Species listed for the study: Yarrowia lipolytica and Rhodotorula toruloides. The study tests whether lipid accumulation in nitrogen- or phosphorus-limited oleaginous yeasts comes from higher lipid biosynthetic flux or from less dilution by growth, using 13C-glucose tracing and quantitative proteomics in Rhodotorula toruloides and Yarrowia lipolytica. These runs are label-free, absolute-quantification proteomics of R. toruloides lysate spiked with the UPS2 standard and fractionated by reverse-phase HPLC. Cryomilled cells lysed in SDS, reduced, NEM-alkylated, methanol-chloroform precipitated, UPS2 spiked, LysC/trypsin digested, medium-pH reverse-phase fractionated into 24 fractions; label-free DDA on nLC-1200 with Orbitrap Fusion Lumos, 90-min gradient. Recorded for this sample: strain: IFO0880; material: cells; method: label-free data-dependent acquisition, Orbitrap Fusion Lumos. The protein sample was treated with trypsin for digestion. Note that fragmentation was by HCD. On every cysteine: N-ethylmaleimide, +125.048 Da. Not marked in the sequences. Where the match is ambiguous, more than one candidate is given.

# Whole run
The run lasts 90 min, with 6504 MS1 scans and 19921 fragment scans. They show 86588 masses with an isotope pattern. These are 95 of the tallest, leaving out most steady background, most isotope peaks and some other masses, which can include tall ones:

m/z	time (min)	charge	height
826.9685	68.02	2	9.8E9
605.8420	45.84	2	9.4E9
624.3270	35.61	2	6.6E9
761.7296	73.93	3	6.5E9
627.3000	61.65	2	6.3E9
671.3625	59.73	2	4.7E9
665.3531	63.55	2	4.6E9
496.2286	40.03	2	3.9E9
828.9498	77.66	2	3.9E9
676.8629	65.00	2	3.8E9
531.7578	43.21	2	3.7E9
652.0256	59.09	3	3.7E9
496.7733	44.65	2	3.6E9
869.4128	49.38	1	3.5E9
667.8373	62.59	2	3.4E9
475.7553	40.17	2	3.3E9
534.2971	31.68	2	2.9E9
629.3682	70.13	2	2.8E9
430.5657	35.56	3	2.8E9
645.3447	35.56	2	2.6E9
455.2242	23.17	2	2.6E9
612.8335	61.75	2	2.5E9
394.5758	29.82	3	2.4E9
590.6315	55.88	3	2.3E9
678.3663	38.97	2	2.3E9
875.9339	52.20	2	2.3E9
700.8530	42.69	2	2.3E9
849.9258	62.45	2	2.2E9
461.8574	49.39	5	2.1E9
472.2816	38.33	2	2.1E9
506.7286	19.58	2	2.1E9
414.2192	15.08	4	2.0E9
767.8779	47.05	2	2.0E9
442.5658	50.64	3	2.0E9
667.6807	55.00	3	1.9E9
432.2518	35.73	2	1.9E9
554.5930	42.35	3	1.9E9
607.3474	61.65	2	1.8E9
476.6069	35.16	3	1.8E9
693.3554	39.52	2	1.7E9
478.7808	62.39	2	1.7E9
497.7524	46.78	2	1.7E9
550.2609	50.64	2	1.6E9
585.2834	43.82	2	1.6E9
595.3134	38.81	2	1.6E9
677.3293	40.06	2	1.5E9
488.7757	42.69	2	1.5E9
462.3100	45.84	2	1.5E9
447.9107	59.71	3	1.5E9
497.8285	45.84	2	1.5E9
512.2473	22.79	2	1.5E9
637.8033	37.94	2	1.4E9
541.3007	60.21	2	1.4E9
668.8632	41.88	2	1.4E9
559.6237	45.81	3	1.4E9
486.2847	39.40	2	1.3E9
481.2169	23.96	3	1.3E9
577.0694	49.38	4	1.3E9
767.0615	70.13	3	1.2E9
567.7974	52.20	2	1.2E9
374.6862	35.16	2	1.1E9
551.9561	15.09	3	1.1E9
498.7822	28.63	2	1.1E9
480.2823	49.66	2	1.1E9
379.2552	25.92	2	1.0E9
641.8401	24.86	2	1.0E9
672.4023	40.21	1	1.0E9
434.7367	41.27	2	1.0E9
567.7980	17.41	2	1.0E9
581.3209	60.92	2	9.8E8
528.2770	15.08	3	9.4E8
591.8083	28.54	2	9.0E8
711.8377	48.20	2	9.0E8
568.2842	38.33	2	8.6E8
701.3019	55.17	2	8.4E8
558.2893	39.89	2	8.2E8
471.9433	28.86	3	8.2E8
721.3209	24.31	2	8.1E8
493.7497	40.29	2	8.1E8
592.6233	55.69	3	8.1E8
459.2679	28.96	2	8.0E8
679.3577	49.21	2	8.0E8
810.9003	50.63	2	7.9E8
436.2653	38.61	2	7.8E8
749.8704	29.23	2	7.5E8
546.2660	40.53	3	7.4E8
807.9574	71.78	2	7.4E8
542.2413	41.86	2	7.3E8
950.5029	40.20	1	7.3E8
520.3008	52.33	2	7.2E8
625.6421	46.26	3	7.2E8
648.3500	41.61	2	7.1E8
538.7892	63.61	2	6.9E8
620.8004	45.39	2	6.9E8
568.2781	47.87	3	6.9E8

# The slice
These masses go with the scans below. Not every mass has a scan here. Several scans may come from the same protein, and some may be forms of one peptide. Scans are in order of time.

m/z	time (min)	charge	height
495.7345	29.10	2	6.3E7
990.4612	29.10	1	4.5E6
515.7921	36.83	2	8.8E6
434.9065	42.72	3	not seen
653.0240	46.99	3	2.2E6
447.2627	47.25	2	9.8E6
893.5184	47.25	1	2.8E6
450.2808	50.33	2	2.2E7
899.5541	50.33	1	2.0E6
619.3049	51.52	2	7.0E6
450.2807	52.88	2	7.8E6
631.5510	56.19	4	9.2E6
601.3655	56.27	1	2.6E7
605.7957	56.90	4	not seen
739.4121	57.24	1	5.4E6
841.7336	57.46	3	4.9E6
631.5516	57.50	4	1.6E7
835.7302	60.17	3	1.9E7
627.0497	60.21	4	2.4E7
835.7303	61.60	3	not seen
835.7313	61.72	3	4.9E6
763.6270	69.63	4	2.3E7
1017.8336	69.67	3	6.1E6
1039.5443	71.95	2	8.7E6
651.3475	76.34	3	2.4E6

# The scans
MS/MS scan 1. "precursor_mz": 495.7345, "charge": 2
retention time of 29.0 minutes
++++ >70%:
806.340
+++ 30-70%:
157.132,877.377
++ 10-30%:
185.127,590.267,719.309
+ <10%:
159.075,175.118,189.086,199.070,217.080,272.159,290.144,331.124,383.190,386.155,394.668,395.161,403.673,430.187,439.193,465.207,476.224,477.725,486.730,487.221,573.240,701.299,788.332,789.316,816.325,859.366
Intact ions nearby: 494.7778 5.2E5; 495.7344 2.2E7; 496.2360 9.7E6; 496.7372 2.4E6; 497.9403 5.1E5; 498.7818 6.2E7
Ranking: {"LASENWDR": "high"}
Fragment assignments: 157.132 (a(2)); 159.075 (internal AS); 175.118 (y(1)); 185.127 (b(2)); 189.086 (internal SE-CO); 199.070 (internal SE-H2O); 217.080 (internal SE); 272.159 (b(3)); 290.144 (y(2)); 331.124 (internal SEN); 383.190 (b(4)-H2O); 394.668 (y(6)-H2O++); 395.161 (y(6)-NH3++); 403.673 (y(6)++); 430.187 (y(7)-H2O++); 439.193 (y(7)++); 476.224 (y(3)); 486.730 (p-H2O++); 487.221 (p-NH3++); 573.240 (y(4)-NH3); 590.267 (y(4)); 701.299 (y(5)-H2O); 719.309 (y(5)); 788.332 (y(6)-H2O); 789.316 (y(6)-NH3); 806.340 (y(6)); 859.366 (y(7)-H2O); 877.377 (y(7))

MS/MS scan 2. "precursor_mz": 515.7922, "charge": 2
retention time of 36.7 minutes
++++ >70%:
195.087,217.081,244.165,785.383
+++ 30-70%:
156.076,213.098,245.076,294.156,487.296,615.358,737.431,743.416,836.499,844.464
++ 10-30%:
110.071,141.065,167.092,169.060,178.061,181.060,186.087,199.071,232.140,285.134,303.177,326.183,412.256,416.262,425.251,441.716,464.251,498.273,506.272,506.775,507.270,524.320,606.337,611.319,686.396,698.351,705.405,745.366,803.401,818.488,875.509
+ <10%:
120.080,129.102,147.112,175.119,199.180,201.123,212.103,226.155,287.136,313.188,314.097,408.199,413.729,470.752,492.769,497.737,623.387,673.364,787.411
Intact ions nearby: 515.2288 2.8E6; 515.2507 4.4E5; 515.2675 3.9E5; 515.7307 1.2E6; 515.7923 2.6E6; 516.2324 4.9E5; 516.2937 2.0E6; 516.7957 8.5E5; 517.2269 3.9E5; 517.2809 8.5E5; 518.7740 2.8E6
Ranking: {"GHVNVVVIGH": "high"}
Fragment assignments: 110.071 (imm H); 156.076 (y(1)); 167.092 (a(2)); 195.087 (b(2)); 213.098 (y(2)); 294.156 (b(3)); 313.188 (internal VNV); 326.183 (y(3)); 408.199 (b(4)); 412.256 (internal VNVV); 425.251 (y(4)); 507.270 (b(5)); 524.320 (y(5)); 606.337 (b(6)); 623.387 (y(6)); 705.405 (b(7)); 737.431 (y(7)); 818.488 (b(8)); 836.499 (y(8)); 875.509 (b(9))

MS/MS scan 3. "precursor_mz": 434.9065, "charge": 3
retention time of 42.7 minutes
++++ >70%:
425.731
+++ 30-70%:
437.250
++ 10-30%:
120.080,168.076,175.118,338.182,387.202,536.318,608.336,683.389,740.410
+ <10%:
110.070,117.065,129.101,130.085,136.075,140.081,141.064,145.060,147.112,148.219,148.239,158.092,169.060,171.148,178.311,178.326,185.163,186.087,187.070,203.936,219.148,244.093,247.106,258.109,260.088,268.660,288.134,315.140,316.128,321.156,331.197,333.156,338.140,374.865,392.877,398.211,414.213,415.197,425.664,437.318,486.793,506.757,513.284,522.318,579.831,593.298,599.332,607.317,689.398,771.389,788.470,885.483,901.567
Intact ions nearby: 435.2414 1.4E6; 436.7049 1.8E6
Ranking: {"SGDAAIVKMVPSK": "fairly high"}
Fragment assignments: 117.065 (a(2)); 129.101 (y(1)-H2O); 130.085 (y(1)-NH3); 145.060 (b(2)); 147.112 (y(1)); 260.088 (b(3)); 331.197 (y(3)); 486.793 (y(9)++); 522.318 (y(10)++); 579.831 (y(11)++); 599.332 (y(12)-H2O++); 608.336 (y(12)++); 689.398 (y(6)); 788.470 (y(7)); 901.567 (y(8))

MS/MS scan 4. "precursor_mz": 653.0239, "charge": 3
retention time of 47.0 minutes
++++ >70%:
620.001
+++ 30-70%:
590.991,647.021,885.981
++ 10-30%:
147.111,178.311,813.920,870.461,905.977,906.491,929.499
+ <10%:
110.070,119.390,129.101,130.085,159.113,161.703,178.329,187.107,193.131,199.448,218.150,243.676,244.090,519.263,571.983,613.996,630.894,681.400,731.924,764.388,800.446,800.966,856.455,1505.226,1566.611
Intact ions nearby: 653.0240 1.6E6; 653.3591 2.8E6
Ranking: {"VSGGGHTSQLYALRQAIAK": "fairly high"}
Fragment assignments: 110.070 (imm H); 129.101 (y(1)-H2O); 130.085 (y(1)-NH3); 147.111 (y(1)); 159.113 (a(2)); 187.107 (b(2)); 218.150 (y(2)); 571.983 (y(16)+++); 590.991 (y(17)+++); 620.001 (y(18)+++); 647.021 (p-H2O+++); 681.400 (y(12)++); 731.924 (y(13)++); 800.446 (y(14)++); 813.920 (b(16)++); 870.461 (b(17)++); 885.981 (y(17)++); 905.977 (b(18)++); 929.499 (y(18)++)

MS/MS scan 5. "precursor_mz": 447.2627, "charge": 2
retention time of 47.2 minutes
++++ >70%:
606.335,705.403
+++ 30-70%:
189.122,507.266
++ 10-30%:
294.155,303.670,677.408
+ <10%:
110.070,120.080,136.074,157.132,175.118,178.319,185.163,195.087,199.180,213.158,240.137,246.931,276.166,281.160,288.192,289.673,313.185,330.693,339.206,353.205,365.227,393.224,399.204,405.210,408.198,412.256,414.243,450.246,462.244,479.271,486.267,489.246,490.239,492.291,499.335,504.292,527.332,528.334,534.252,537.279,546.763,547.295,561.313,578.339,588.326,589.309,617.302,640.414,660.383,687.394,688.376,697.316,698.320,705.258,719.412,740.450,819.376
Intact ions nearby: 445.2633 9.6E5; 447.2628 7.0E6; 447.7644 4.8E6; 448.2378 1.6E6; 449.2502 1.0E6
Compared with scan 2, this peptide measures about 137.06 Da lighter. Recurring here: scan 2's b(2), b(3), b(4), b(5), b(6) and b(7). Moved by the same mass: that scan's y(3) to 189.122 (y(2) here), y(4) to 288.192 (y(3) here).
Ranking: {"GHVNVVVIG": "high"}
Fragment assignments: 110.070 (imm H); 185.163 (internal VI-CO); 189.122 (y(2)); 195.087 (b(2)); 213.158 (internal VI); 288.192 (y(3)); 294.155 (b(3)); 303.670 (b(6)++); 313.185 (internal VNV); 353.205 (b(7)++); 408.198 (b(4)); 412.256 (internal VNVV); 450.246 (internal HVNV); 479.271 (a(5)); 490.239 (b(5)-NH3); 507.266 (b(5)); 578.339 (a(6)); 588.326 (b(6)-H2O); 589.309 (b(6)-NH3); 606.335 (b(6)); 677.408 (a(7)); 687.394 (b(7)-H2O); 688.376 (b(7)-NH3); 705.403 (b(7))

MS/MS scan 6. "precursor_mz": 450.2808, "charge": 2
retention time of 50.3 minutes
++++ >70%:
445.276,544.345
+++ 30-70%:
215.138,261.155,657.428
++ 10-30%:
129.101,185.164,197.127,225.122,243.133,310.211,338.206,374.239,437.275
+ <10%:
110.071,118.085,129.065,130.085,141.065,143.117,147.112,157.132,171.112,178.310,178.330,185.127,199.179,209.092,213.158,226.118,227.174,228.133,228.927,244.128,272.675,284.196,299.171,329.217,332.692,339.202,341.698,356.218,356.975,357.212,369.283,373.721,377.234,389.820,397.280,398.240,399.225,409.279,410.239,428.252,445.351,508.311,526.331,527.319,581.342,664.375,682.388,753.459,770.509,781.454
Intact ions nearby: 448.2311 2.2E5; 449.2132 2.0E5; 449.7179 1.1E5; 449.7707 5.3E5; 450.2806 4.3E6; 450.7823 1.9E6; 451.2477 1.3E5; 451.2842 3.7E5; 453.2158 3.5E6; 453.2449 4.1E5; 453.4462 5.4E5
Ranking: {"Q[Deamidated]LIVAINK": "high"}
Fragment assignments: 129.101 (y(1)-H2O); 130.085 (y(1)-NH3); 143.117 (internal VA-CO); 147.112 (y(1)); 157.132 (internal AI-CO); 171.112 (internal VA); 185.127 (internal AI); 185.164 (internal IV-CO); 199.179 (internal LI-CO); 213.158 (internal IV); 215.138 (a(2)); 225.122 (b(2)-H2O); 227.174 (internal LI); 228.133 (internal IN); 243.133 (b(2)); 244.128 (y(2)-NH3); 261.155 (y(2)); 272.675 (y(5)++); 284.196 (internal IVA); 299.171 (internal AIN); 329.217 (y(6)++); 338.206 (b(3)-H2O); 356.218 (b(3)); 357.212 (y(3)-NH3); 374.239 (y(3)); 397.280 (internal LIVA); 398.240 (internal VAIN); 428.252 (y(4)-NH3); 437.275 (b(4)-H2O); 445.276 (y(4)); 508.311 (b(5)-H2O); 527.319 (y(5)-NH3); 544.345 (y(5)); 657.428 (y(6)); 770.509 (y(7))

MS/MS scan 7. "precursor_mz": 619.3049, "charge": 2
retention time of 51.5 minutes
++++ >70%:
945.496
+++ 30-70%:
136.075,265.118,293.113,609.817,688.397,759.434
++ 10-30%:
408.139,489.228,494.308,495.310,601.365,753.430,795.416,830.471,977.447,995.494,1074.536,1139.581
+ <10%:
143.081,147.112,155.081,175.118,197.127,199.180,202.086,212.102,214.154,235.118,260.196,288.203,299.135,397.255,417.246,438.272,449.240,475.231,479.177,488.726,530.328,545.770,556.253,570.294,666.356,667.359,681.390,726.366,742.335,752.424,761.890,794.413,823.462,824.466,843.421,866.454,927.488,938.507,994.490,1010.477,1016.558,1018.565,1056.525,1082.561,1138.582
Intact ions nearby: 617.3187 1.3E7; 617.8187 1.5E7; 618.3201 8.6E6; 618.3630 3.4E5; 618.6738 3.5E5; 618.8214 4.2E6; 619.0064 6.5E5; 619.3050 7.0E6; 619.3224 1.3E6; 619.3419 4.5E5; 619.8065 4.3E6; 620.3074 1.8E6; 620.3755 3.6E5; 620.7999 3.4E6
Ranking: {"YEDAASALEIR": "high"}
Fragment assignments: 136.075 (imm Y); 143.081 (internal AA); 175.118 (y(1)); 265.118 (a(2)); 288.203 (y(2)); 293.113 (b(2)); 408.139 (b(3)); 417.246 (y(3)); 479.177 (b(4)); 530.328 (y(4)); 601.365 (y(5)); 688.397 (y(6)); 759.434 (y(7)); 830.471 (y(8)); 927.488 (y(9)-H2O); 945.496 (y(9)); 1056.525 (y(10)-H2O); 1074.536 (y(10))

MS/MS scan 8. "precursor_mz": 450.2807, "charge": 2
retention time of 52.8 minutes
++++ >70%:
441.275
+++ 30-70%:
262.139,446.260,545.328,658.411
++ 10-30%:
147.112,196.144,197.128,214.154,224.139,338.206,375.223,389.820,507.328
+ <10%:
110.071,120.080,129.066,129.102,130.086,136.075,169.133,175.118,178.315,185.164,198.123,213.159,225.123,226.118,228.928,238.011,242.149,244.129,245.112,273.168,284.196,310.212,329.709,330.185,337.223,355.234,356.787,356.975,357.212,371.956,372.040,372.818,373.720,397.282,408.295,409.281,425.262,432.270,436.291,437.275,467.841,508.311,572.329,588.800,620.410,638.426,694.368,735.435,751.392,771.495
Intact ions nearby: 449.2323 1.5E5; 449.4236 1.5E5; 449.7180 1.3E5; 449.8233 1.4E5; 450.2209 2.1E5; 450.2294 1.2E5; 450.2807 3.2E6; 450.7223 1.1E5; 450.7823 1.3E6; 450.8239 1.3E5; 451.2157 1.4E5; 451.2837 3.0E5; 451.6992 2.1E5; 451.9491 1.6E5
Ranking: {"QLIVAIN[Deamidated]K": "high"}
Fragment assignments: 129.102 (y(1)-H2O); 130.086 (y(1)-NH3); 147.112 (y(1)); 185.164 (internal IV-CO); 213.159 (internal IV); 214.154 (a(2)); 224.139 (b(2)-H2O); 225.123 (b(2)-NH3); 242.149 (b(2)); 244.129 (y(2)-H2O); 245.112 (y(2)-NH3); 262.139 (y(2)); 273.168 (y(5)++); 284.196 (internal IVA); 329.709 (y(6)++); 337.223 (b(3)-H2O); 338.206 (b(3)-NH3); 355.234 (b(3)); 357.212 (y(3)-H2O); 375.223 (y(3)); 397.282 (internal LIVA); 436.291 (b(4)-H2O); 437.275 (b(4)-NH3); 441.275 (p-H2O++); 446.260 (y(4)); 507.328 (b(5)-H2O); 508.311 (b(5)-NH3); 545.328 (y(5)); 620.410 (b(6)-H2O); 638.426 (b(6)); 658.411 (y(6)); 735.435 (b(7)-H2O); 771.495 (y(7))

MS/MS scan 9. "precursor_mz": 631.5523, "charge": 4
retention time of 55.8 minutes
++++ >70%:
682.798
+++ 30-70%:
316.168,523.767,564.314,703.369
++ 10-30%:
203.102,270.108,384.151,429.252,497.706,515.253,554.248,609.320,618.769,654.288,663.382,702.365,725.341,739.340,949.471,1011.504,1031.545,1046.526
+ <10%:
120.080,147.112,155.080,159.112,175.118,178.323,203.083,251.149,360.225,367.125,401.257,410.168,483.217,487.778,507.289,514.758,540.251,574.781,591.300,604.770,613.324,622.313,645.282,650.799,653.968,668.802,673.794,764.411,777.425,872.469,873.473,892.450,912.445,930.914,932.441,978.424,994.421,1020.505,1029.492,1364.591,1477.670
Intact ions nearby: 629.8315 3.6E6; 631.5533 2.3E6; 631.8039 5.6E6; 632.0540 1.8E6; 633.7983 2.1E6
Ranking: {"SVEM[Oxidation]HHEQLEAGLPGDNVGFNVK": "high"}
Fragment assignments: 120.080 (imm F); 147.112 (y(1)); 155.080 (internal PG); 159.112 (a(2)); 270.108 (internal PGD); 360.225 (y(3)); 384.151 (internal PGDN); 483.217 (internal PGDNV); 497.706 (b(8)++); 507.289 (y(4)); 514.758 (y(10)-H2O++); 515.253 (y(10)-NH3++); 523.767 (y(10)++); 554.248 (b(9)++); 564.314 (y(5)); 618.769 (b(10)++); 645.282 (b(11)-H2O++); 653.968 (b(18)+++); 654.288 (b(11)++); 663.382 (y(6)); 673.794 (b(12)-H2O++); 682.798 (b(12)++); 739.340 (b(13)++); 777.425 (y(7)); 892.450 (y(8)); 930.914 (b(17)++); 932.441 (y(9)-NH3); 949.471 (y(9)); 1029.492 (y(10)-NH3); 1046.526 (y(10)); 1364.591 (b(12)); 1477.670 (b(13))

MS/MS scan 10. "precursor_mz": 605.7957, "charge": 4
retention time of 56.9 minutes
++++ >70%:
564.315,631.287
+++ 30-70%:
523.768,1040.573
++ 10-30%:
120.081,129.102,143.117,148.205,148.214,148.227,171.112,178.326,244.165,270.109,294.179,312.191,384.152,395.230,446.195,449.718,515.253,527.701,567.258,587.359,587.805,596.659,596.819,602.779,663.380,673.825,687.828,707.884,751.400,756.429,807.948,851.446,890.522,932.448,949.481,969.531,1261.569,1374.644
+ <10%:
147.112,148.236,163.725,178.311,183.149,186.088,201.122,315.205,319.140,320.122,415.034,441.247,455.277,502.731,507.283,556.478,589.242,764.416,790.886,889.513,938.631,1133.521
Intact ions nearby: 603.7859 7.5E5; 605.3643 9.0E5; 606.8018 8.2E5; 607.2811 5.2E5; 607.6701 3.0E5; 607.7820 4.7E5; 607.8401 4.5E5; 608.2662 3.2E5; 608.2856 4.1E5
Against scan 9, this peptide measures about 103.03 Da lighter. The peaks in common include that scan's y(1), y(4), y(5), y(6), y(9) and y(10)++. Shifted by that mass, divided by the ion's charge: that scan's b(8)++ to 446.195 (b(7)++ here), b(9)++ to 502.731 (b(8)++ here), b(10)++ to 567.258 (b(9)++ here), b(11)++ to 602.779 (b(10)++ here), b(12) to 1261.569 (b(11) here).
Ranking: {"VEMHHEQLEAGLPGDNVGFNVK": "high"}
Fragment assignments: 120.081 (imm F); 129.102 (y(1)-H2O); 143.117 (internal GL-CO); 147.112 (y(1)); 171.112 (internal GL); 201.122 (a(2)); 270.109 (internal PGD); 319.140 (internal GFN); 384.152 (internal PGDN); 446.195 (b(7)++); 502.731 (b(8)++); 507.283 (y(4)); 515.253 (y(10)-NH3++); 523.768 (y(10)++); 564.315 (y(5)); 567.258 (b(9)++); 602.779 (b(10)++); 631.287 (b(11)++); 663.380 (y(6)); 687.828 (b(12)++); 932.448 (y(9)-NH3); 949.481 (y(9)); 1133.521 (b(9)); 1261.569 (b(11)); 1374.644 (b(12))

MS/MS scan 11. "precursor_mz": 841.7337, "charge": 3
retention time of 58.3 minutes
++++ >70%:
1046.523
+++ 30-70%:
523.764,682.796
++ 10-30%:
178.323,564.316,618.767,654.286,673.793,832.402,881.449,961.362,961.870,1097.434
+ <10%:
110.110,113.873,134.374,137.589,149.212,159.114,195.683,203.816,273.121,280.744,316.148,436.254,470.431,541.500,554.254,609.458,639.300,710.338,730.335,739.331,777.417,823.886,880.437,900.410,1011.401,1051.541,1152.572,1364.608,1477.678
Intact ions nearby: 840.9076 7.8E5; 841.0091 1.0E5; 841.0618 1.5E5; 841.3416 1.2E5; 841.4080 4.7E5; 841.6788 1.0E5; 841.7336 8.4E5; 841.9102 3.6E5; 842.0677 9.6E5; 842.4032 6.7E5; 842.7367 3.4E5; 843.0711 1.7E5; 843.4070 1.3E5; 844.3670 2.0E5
The same neutral mass as scan 9, at another charge, but 3 min later. Shared peaks include scan 9's b(12), b(12)++, b(13), b(13)++, y(5), y(7), y(10) and y(10)++.
Ranking: {"SVEM[Oxidation]HHEQLEAGLPGDNVGFNVK": "fairly high"}
Fragment assignments: 159.114 (a(2)); 316.148 (b(3)); 523.764 (y(10)++); 554.254 (b(9)++); 564.316 (y(5)); 618.767 (b(10)++); 654.286 (b(11)++); 673.793 (b(12)-H2O++); 682.796 (b(12)++); 730.335 (b(13)-H2O++); 739.331 (b(13)++); 777.417 (y(7)); 1046.523 (y(10)); 1364.608 (b(12)); 1477.678 (b(13))

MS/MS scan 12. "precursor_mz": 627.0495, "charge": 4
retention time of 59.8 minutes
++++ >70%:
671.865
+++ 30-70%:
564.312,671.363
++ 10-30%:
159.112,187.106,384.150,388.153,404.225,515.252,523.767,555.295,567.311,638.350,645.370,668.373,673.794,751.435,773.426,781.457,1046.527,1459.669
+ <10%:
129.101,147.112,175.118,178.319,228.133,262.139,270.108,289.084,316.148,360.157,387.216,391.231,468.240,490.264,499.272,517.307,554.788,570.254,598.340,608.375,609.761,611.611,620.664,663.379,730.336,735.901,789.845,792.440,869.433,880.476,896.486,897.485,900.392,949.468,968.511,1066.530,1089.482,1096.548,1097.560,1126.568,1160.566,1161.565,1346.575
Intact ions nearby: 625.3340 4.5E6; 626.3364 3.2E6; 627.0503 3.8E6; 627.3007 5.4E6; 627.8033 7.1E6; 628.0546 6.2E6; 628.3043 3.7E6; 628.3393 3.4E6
Ranking: {"SVEM[Oxidation]HHE[Dehydrated]QLEAGLPGDNVGFNVK": "very low", "SVEM[Oxidation]HHEQLE[Dehydrated]AGLPGDNVGFNVK": "very low", "SVEMH[Oxidation]HE[Dehydrated]QLEAGLPGDNVGFNVK": "very low", "SVEMHH[Oxidation]E[Dehydrated]QLEAGLPGDNVGFNVK": "very low"}
The peaks do not settle the modification site.
Fragment assignments (first sequence): 129.101 (y(1)-H2O); 147.112 (y(1)); 159.112 (a(2)); 187.106 (b(2)); 270.108 (internal PGD); 316.148 (b(3)); 360.157 (b(6)-H2O++); 384.150 (internal PGDN); 490.264 (y(4)-NH3); 515.252 (y(10)-NH3++); 523.767 (y(10)++); 564.312 (y(5)); 609.761 (b(10)++); 663.379 (y(6)); 673.794 (b(12)++); 730.336 (b(13)++); 949.468 (y(9)); 1046.527 (y(10)); 1089.482 (b(9)); 1346.575 (b(12)); 1459.669 (b(13))

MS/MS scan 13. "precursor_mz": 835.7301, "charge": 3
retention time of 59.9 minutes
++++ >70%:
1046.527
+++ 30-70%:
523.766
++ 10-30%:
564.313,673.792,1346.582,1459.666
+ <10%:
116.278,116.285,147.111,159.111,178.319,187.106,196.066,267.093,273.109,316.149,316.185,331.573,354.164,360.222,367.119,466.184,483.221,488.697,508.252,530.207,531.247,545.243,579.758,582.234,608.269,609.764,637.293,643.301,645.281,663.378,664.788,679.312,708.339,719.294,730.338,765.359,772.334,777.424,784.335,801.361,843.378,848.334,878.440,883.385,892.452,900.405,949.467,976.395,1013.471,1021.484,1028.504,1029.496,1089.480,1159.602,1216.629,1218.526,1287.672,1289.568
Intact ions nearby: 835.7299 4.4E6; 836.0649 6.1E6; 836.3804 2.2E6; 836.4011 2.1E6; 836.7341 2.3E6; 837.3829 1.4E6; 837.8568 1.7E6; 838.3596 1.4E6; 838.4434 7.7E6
Ranking: {"SVE[Dehydrated]M[Oxidation]HHEQLEAGLPGDNVGFNVK": "very low", "SVEM[Oxidation]HHE[Dehydrated]QLEAGLPGDNVGFNVK": "very low", "SVE[Dehydrated]MH[Oxidation]HEQLEAGLPGDNVGFNVK": "very low"}
The peaks do not settle the modification site.
Fragment assignments (first sequence): 147.111 (y(1)); 159.111 (a(2)); 187.106 (b(2)); 360.222 (y(3)); 483.221 (internal PGDNV); 488.697 (b(8)++); 508.252 (internal HEQL); 523.766 (y(10)++); 545.243 (b(9)++); 564.313 (y(5)); 582.234 (b(5)); 609.764 (b(10)++); 645.281 (b(11)++); 663.378 (y(6)); 664.788 (b(12)-H2O++); 673.792 (b(12)++); 719.294 (b(6)); 730.338 (b(13)++); 777.424 (y(7)); 784.335 (b(7)-CH4SO); 848.334 (b(7)); 892.452 (y(8)); 949.467 (y(9)); 976.395 (b(8)); 1028.504 (y(10)-H2O); 1029.496 (y(10)-NH3); 1046.527 (y(10)); 1089.480 (b(9)); 1159.602 (y(11)); 1216.629 (y(12)); 1218.526 (b(10)); 1287.672 (y(13)); 1289.568 (b(11)); 1346.582 (b(12)); 1459.666 (b(13))

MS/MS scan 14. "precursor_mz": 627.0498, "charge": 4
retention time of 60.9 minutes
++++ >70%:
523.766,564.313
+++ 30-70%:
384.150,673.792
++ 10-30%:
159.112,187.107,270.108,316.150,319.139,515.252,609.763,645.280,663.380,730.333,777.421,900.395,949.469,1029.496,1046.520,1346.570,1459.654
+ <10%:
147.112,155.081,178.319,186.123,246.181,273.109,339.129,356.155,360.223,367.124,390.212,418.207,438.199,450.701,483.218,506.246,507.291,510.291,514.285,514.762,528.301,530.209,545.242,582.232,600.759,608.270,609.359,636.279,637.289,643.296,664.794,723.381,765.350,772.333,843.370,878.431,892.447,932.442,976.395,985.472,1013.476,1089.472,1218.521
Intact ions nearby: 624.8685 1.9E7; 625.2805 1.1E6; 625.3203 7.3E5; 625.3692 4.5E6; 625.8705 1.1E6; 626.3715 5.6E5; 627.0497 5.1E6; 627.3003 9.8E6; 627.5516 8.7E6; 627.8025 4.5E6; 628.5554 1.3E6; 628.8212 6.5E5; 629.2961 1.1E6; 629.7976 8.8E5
Ranking: {"SVEM[Oxidation]HHE[Dehydrated]QLEAGLPGDNVGFNVK": "low", "SVE[Dehydrated]M[Oxidation]HHEQLEAGLPGDNVGFNVK": "very low", "SVEMH[Oxidation]HE[Dehydrated]QLEAGLPGDNVGFNVK": "very low", "SVEMHH[Oxidation]E[Dehydrated]QLEAGLPGDNVGFNVK": "very low"}
The peaks do not settle the modification site.
Fragment assignments (first sequence): 147.112 (y(1)); 155.081 (internal PG); 159.112 (a(2)); 187.107 (b(2)); 246.181 (y(2)); 270.108 (internal PGD); 316.150 (b(3)); 319.139 (internal GFN); 360.223 (y(3)); 384.150 (internal PGDN); 418.207 (internal NVGF); 483.218 (internal PGDNV); 507.291 (y(4)); 514.762 (y(10)-H2O++); 515.252 (y(10)-NH3++); 523.766 (y(10)++); 545.242 (b(9)++); 564.313 (y(5)); 582.232 (b(5)-H2O); 600.759 (b(10)-H2O++); 609.763 (b(10)++); 636.279 (b(11)-H2O++); 645.280 (b(11)++); 663.380 (y(6)); 664.794 (b(12)-H2O++); 673.792 (b(12)++); 730.333 (b(13)++); 777.421 (y(7)); 892.447 (y(8)); 932.442 (y(9)-NH3); 949.469 (y(9)); 976.395 (b(8)); 1029.496 (y(10)-NH3); 1046.520 (y(10)); 1089.472 (b(9)); 1218.521 (b(10)); 1346.570 (b(12)); 1459.654 (b(13))

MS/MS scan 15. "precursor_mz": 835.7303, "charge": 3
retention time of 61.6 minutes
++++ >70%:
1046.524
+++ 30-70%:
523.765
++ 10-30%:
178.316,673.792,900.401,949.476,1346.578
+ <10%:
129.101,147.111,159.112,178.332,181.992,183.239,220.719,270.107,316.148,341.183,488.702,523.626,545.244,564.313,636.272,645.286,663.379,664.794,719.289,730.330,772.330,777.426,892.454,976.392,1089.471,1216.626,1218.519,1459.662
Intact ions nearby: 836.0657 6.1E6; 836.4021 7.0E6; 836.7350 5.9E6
Ranking: {"SVEM[Oxidation]HHE[Dehydrated]QLEAGLPGDNVGFNVK": "very low", "S[Dehydrated]VEM[Oxidation]HHEQLEAGLPGDNVGFNVK": "very low", "SVE[Dehydrated]M[Oxidation]HHEQLEAGLPGDNVGFNVK": "very low", "SVEMH[Oxidation]HE[Dehydrated]QLEAGLPGDNVGFNVK": "very low"}
The peaks do not settle the modification site.
Fragment assignments (first sequence): 129.101 (y(1)-H2O); 147.111 (y(1)); 159.112 (a(2)); 270.107 (internal PGD); 316.148 (b(3)); 488.702 (b(8)++); 523.765 (y(10)++); 545.244 (b(9)++); 564.313 (y(5)); 636.272 (b(11)-H2O++); 645.286 (b(11)++); 663.379 (y(6)); 664.794 (b(12)-H2O++); 673.792 (b(12)++); 719.289 (b(6)-H2O); 730.330 (b(13)++); 777.426 (y(7)); 892.454 (y(8)); 949.476 (y(9)); 976.392 (b(8)); 1046.524 (y(10)); 1089.471 (b(9)); 1216.626 (y(12)); 1218.519 (b(10)); 1346.578 (b(12)); 1459.662 (b(13))

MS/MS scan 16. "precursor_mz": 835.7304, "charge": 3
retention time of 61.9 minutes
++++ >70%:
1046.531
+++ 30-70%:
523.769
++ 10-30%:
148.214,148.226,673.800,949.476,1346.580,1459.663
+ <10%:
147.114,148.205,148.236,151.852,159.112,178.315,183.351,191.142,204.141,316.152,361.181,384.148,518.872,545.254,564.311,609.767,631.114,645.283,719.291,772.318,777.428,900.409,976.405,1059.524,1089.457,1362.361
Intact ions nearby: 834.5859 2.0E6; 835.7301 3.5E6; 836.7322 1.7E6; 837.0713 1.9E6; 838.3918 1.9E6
Ranking: {"SVEM[Oxidation]HHE[Dehydrated]QLEAGLPGDNVGFNVK": "very low", "S[Dehydrated]VEM[Oxidation]HHEQLEAGLPGDNVGFNVK": "very low", "SVE[Dehydrated]M[Oxidation]HHEQLEAGLPGDNVGFNVK": "very low", "SVEM[Oxidation]HHEQLE[Dehydrated]AGLPGDNVGFNVK": "very low"}
The peaks do not settle the modification site.
Fragment assignments (first sequence): 147.114 (y(1)); 159.112 (a(2)); 316.152 (b(3)); 523.769 (y(10)++); 564.311 (y(5)); 609.767 (b(10)++); 645.283 (b(11)++); 673.800 (b(12)++); 719.291 (b(6)-H2O); 777.428 (y(7)); 949.476 (y(9)); 976.405 (b(8)); 1046.531 (y(10)); 1346.580 (b(12)); 1459.663 (b(13))

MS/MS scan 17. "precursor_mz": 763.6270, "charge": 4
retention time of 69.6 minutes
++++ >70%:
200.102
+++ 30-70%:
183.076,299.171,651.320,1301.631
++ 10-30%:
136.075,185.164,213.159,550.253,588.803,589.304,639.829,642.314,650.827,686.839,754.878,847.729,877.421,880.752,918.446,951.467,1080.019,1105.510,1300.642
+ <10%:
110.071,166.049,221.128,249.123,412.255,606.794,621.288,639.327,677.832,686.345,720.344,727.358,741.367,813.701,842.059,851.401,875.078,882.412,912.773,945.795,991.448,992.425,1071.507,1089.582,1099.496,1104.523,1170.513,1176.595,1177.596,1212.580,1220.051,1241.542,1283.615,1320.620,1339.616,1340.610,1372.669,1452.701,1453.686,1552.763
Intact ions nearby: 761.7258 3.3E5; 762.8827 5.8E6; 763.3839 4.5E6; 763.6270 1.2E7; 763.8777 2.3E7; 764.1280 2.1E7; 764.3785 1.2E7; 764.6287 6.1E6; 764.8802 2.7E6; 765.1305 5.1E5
Ranking: {"AQVIVMNHPGQIGNGYAPVLDCHTAHIA": "fairly high"}
Fragment assignments: 110.071 (imm H); 136.075 (imm Y); 183.076 (b(2)-NH3); 185.164 (internal VI-CO); 200.102 (b(2)); 213.159 (internal VI); 299.171 (b(3)); 412.255 (b(4)); 642.314 (y(11)-H2O++); 651.320 (y(11)++); 677.832 (y(12)-H2O++); 686.839 (y(12)++); 720.344 (y(20)+++); 847.729 (y(23)+++); 880.752 (y(24)+++); 882.412 (y(16)++); 918.446 (y(25)+++); 951.467 (y(26)+++); 992.425 (y(8)); 1071.507 (y(20)-NH3++); 1080.019 (y(20)++); 1105.510 (y(9)); 1283.615 (y(11)-H2O); 1301.631 (y(11)); 1320.620 (y(24)++); 1372.669 (y(12))

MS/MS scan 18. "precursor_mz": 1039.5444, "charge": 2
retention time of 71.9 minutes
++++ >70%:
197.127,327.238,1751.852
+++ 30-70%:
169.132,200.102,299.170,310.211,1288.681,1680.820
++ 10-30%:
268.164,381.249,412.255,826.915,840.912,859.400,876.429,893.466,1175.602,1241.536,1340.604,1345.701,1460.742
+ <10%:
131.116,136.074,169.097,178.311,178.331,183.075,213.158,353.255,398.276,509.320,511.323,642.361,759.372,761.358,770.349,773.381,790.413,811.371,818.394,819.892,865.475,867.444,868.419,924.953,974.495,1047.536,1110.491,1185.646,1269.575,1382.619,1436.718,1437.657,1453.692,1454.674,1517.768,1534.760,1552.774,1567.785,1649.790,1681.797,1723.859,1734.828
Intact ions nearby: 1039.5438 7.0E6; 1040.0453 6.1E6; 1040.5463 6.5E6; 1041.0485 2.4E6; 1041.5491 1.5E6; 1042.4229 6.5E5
Relative to scan 17, the neutral mass is about 973.40 Da lighter. The peaks in common include scan 17's b(2), b(3) and b(4).
Ranking: {"AQVIVMNHPGQIGNGYAPVL": "high"}
Fragment assignments: 136.074 (imm Y); 183.075 (b(2)-NH3); 200.102 (b(2)); 213.158 (y(2)-H2O); 268.164 (internal APV); 299.170 (b(3)); 310.211 (y(3)-H2O); 381.249 (y(4)-H2O); 412.255 (b(4)); 511.323 (b(5)); 642.361 (b(6)); 773.381 (y(8)-NH3); 790.413 (y(8)); 865.475 (a(8)); 876.429 (b(8)-NH3); 893.466 (b(8)); 1047.536 (b(10)); 1175.602 (b(11)); 1185.646 (y(12)); 1288.681 (b(12)); 1345.701 (b(13)); 1436.718 (y(14)); 1567.785 (y(15)); 1649.790 (y(16)-NH3)

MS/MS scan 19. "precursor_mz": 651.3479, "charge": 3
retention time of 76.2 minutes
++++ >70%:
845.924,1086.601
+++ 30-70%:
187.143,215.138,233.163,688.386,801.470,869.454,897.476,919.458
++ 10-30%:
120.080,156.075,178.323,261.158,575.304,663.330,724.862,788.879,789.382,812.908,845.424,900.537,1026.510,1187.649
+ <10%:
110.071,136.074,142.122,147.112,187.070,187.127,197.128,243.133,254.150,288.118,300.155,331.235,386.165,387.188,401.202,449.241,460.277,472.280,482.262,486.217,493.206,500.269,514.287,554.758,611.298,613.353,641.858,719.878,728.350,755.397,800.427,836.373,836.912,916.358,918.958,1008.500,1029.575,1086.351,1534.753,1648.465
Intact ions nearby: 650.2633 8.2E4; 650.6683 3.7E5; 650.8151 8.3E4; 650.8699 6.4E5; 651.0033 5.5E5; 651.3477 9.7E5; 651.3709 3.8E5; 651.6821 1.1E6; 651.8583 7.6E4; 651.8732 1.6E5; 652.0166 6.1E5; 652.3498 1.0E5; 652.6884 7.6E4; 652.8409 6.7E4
Ranking: {"TLLDAIDAIEPPSRPTDK": "high"}
Fragment assignments: 147.112 (y(1)); 187.143 (a(2)); 197.128 (b(2)-H2O); 215.138 (b(2)); 300.155 (y(5)-NH3++); 449.241 (y(8)++); 514.287 (b(5)); 663.330 (y(12)++); 719.878 (y(13)++); 755.397 (y(14)++); 800.427 (y(7)); 812.908 (y(15)++); 869.454 (y(16)++); 897.476 (y(8)); 1008.500 (y(9)-H2O); 1026.510 (y(9))

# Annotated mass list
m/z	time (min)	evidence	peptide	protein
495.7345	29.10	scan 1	LASENWDR	KRR1 small subunit processome component (A0A0K3CC05)
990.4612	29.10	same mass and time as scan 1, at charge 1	LASENWDR	KRR1 small subunit processome component (A0A0K3CC05)
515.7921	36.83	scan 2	GHVNVVVIGH	Elongation factor 1-alpha (A0A2T0AH02)
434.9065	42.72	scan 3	SGDAAIVKMVPSK	Elongation factor 1-alpha (A0A2T0AH02)
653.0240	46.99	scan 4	VSGGGHTSQLYALRQAIAK	RHTO0S22e00452g1_1 (A0A061BHV9)
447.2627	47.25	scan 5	GHVNVVVIG	Elongation factor 1-alpha (A0A2T0AH02)
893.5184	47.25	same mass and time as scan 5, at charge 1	GHVNVVVIG	Elongation factor 1-alpha (A0A2T0AH02)
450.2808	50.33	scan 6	Q[Deamidated]LIVAINK	Elongation factor 1-alpha (A0A2T0AH02)
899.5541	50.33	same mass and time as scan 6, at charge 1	Q[Deamidated]LIVAINK	Elongation factor 1-alpha (A0A2T0AH02)
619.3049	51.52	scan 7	YEDAASALEIR	RHTO0S22e00452g1_1 (A0A061BHV9)
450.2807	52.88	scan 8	QLIVAIN[Deamidated]K	Elongation factor 1-alpha (A0A2T0AH02)
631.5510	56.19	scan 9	SVEM[Oxidation]HHEQLEAGLPGDNVGFNVK	Elongation factor 1-alpha (A0A2T0AH02)
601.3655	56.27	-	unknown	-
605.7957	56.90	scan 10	VEMHHEQLEAGLPGDNVGFNVK	Elongation factor 1-alpha (A0A2T0AH02)
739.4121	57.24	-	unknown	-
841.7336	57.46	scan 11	SVEM[Oxidation]HHEQLEAGLPGDNVGFNVK	Elongation factor 1-alpha (A0A2T0AH02)
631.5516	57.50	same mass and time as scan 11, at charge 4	SVEM[Oxidation]HHEQLEAGLPGDNVGFNVK	Elongation factor 1-alpha (A0A2T0AH02)
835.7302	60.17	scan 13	SVE[Dehydrated]M[Oxidation]HHEQLEAGLPGDNVGFNVK (only a guess)	Elongation factor 1-alpha (A0A2T0AH02), if the peptide is right
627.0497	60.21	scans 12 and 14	SVEM[Oxidation]HHE[Dehydrated]QLEAGLPGDNVGFNVK (site uncertain)	Elongation factor 1-alpha (A0A2T0AH02)
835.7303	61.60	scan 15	SVEM[Oxidation]HHE[Dehydrated]QLEAGLPGDNVGFNVK (only a guess)	Elongation factor 1-alpha (A0A2T0AH02), if the peptide is right
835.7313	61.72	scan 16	SVEM[Oxidation]HHE[Dehydrated]QLEAGLPGDNVGFNVK (only a guess)	Elongation factor 1-alpha (A0A2T0AH02), if the peptide is right
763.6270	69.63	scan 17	AQVIVMNHPGQIGNGYAPVLDCHTAHIA	Elongation factor 1-alpha (A0A2T0AH02)
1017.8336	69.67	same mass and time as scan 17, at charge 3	AQVIVMNHPGQIGNGYAPVLDCHTAHIA	Elongation factor 1-alpha (A0A2T0AH02)
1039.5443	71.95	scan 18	AQVIVMNHPGQIGNGYAPVL	Elongation factor 1-alpha (A0A2T0AH02)
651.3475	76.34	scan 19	TLLDAIDAIEPPSRPTDK	Elongation factor 1-alpha (A0A2T0AH02)

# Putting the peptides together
- Scans 2, 3, 5, 6, 8, 9, 10, 11, 14, 17, 18 and 19: 9 peptides of Elongation factor 1-alpha (AAT19DRAFT_12693, A0A2T0AH02). These scans cover residues 6-15, 147-154, 225-242, 289-311, 340-367 and 394-406 of its 461 residues. Scans 12, 13, 15 and 16 may belong here too.
- Scans 4 and 7: 2 peptides of RHTO0S22e00452g1_1 (RHTO0S_22e00452g, A0A061BHV9). These scans cover residues 78-96 and 105-115 of its 152 residues.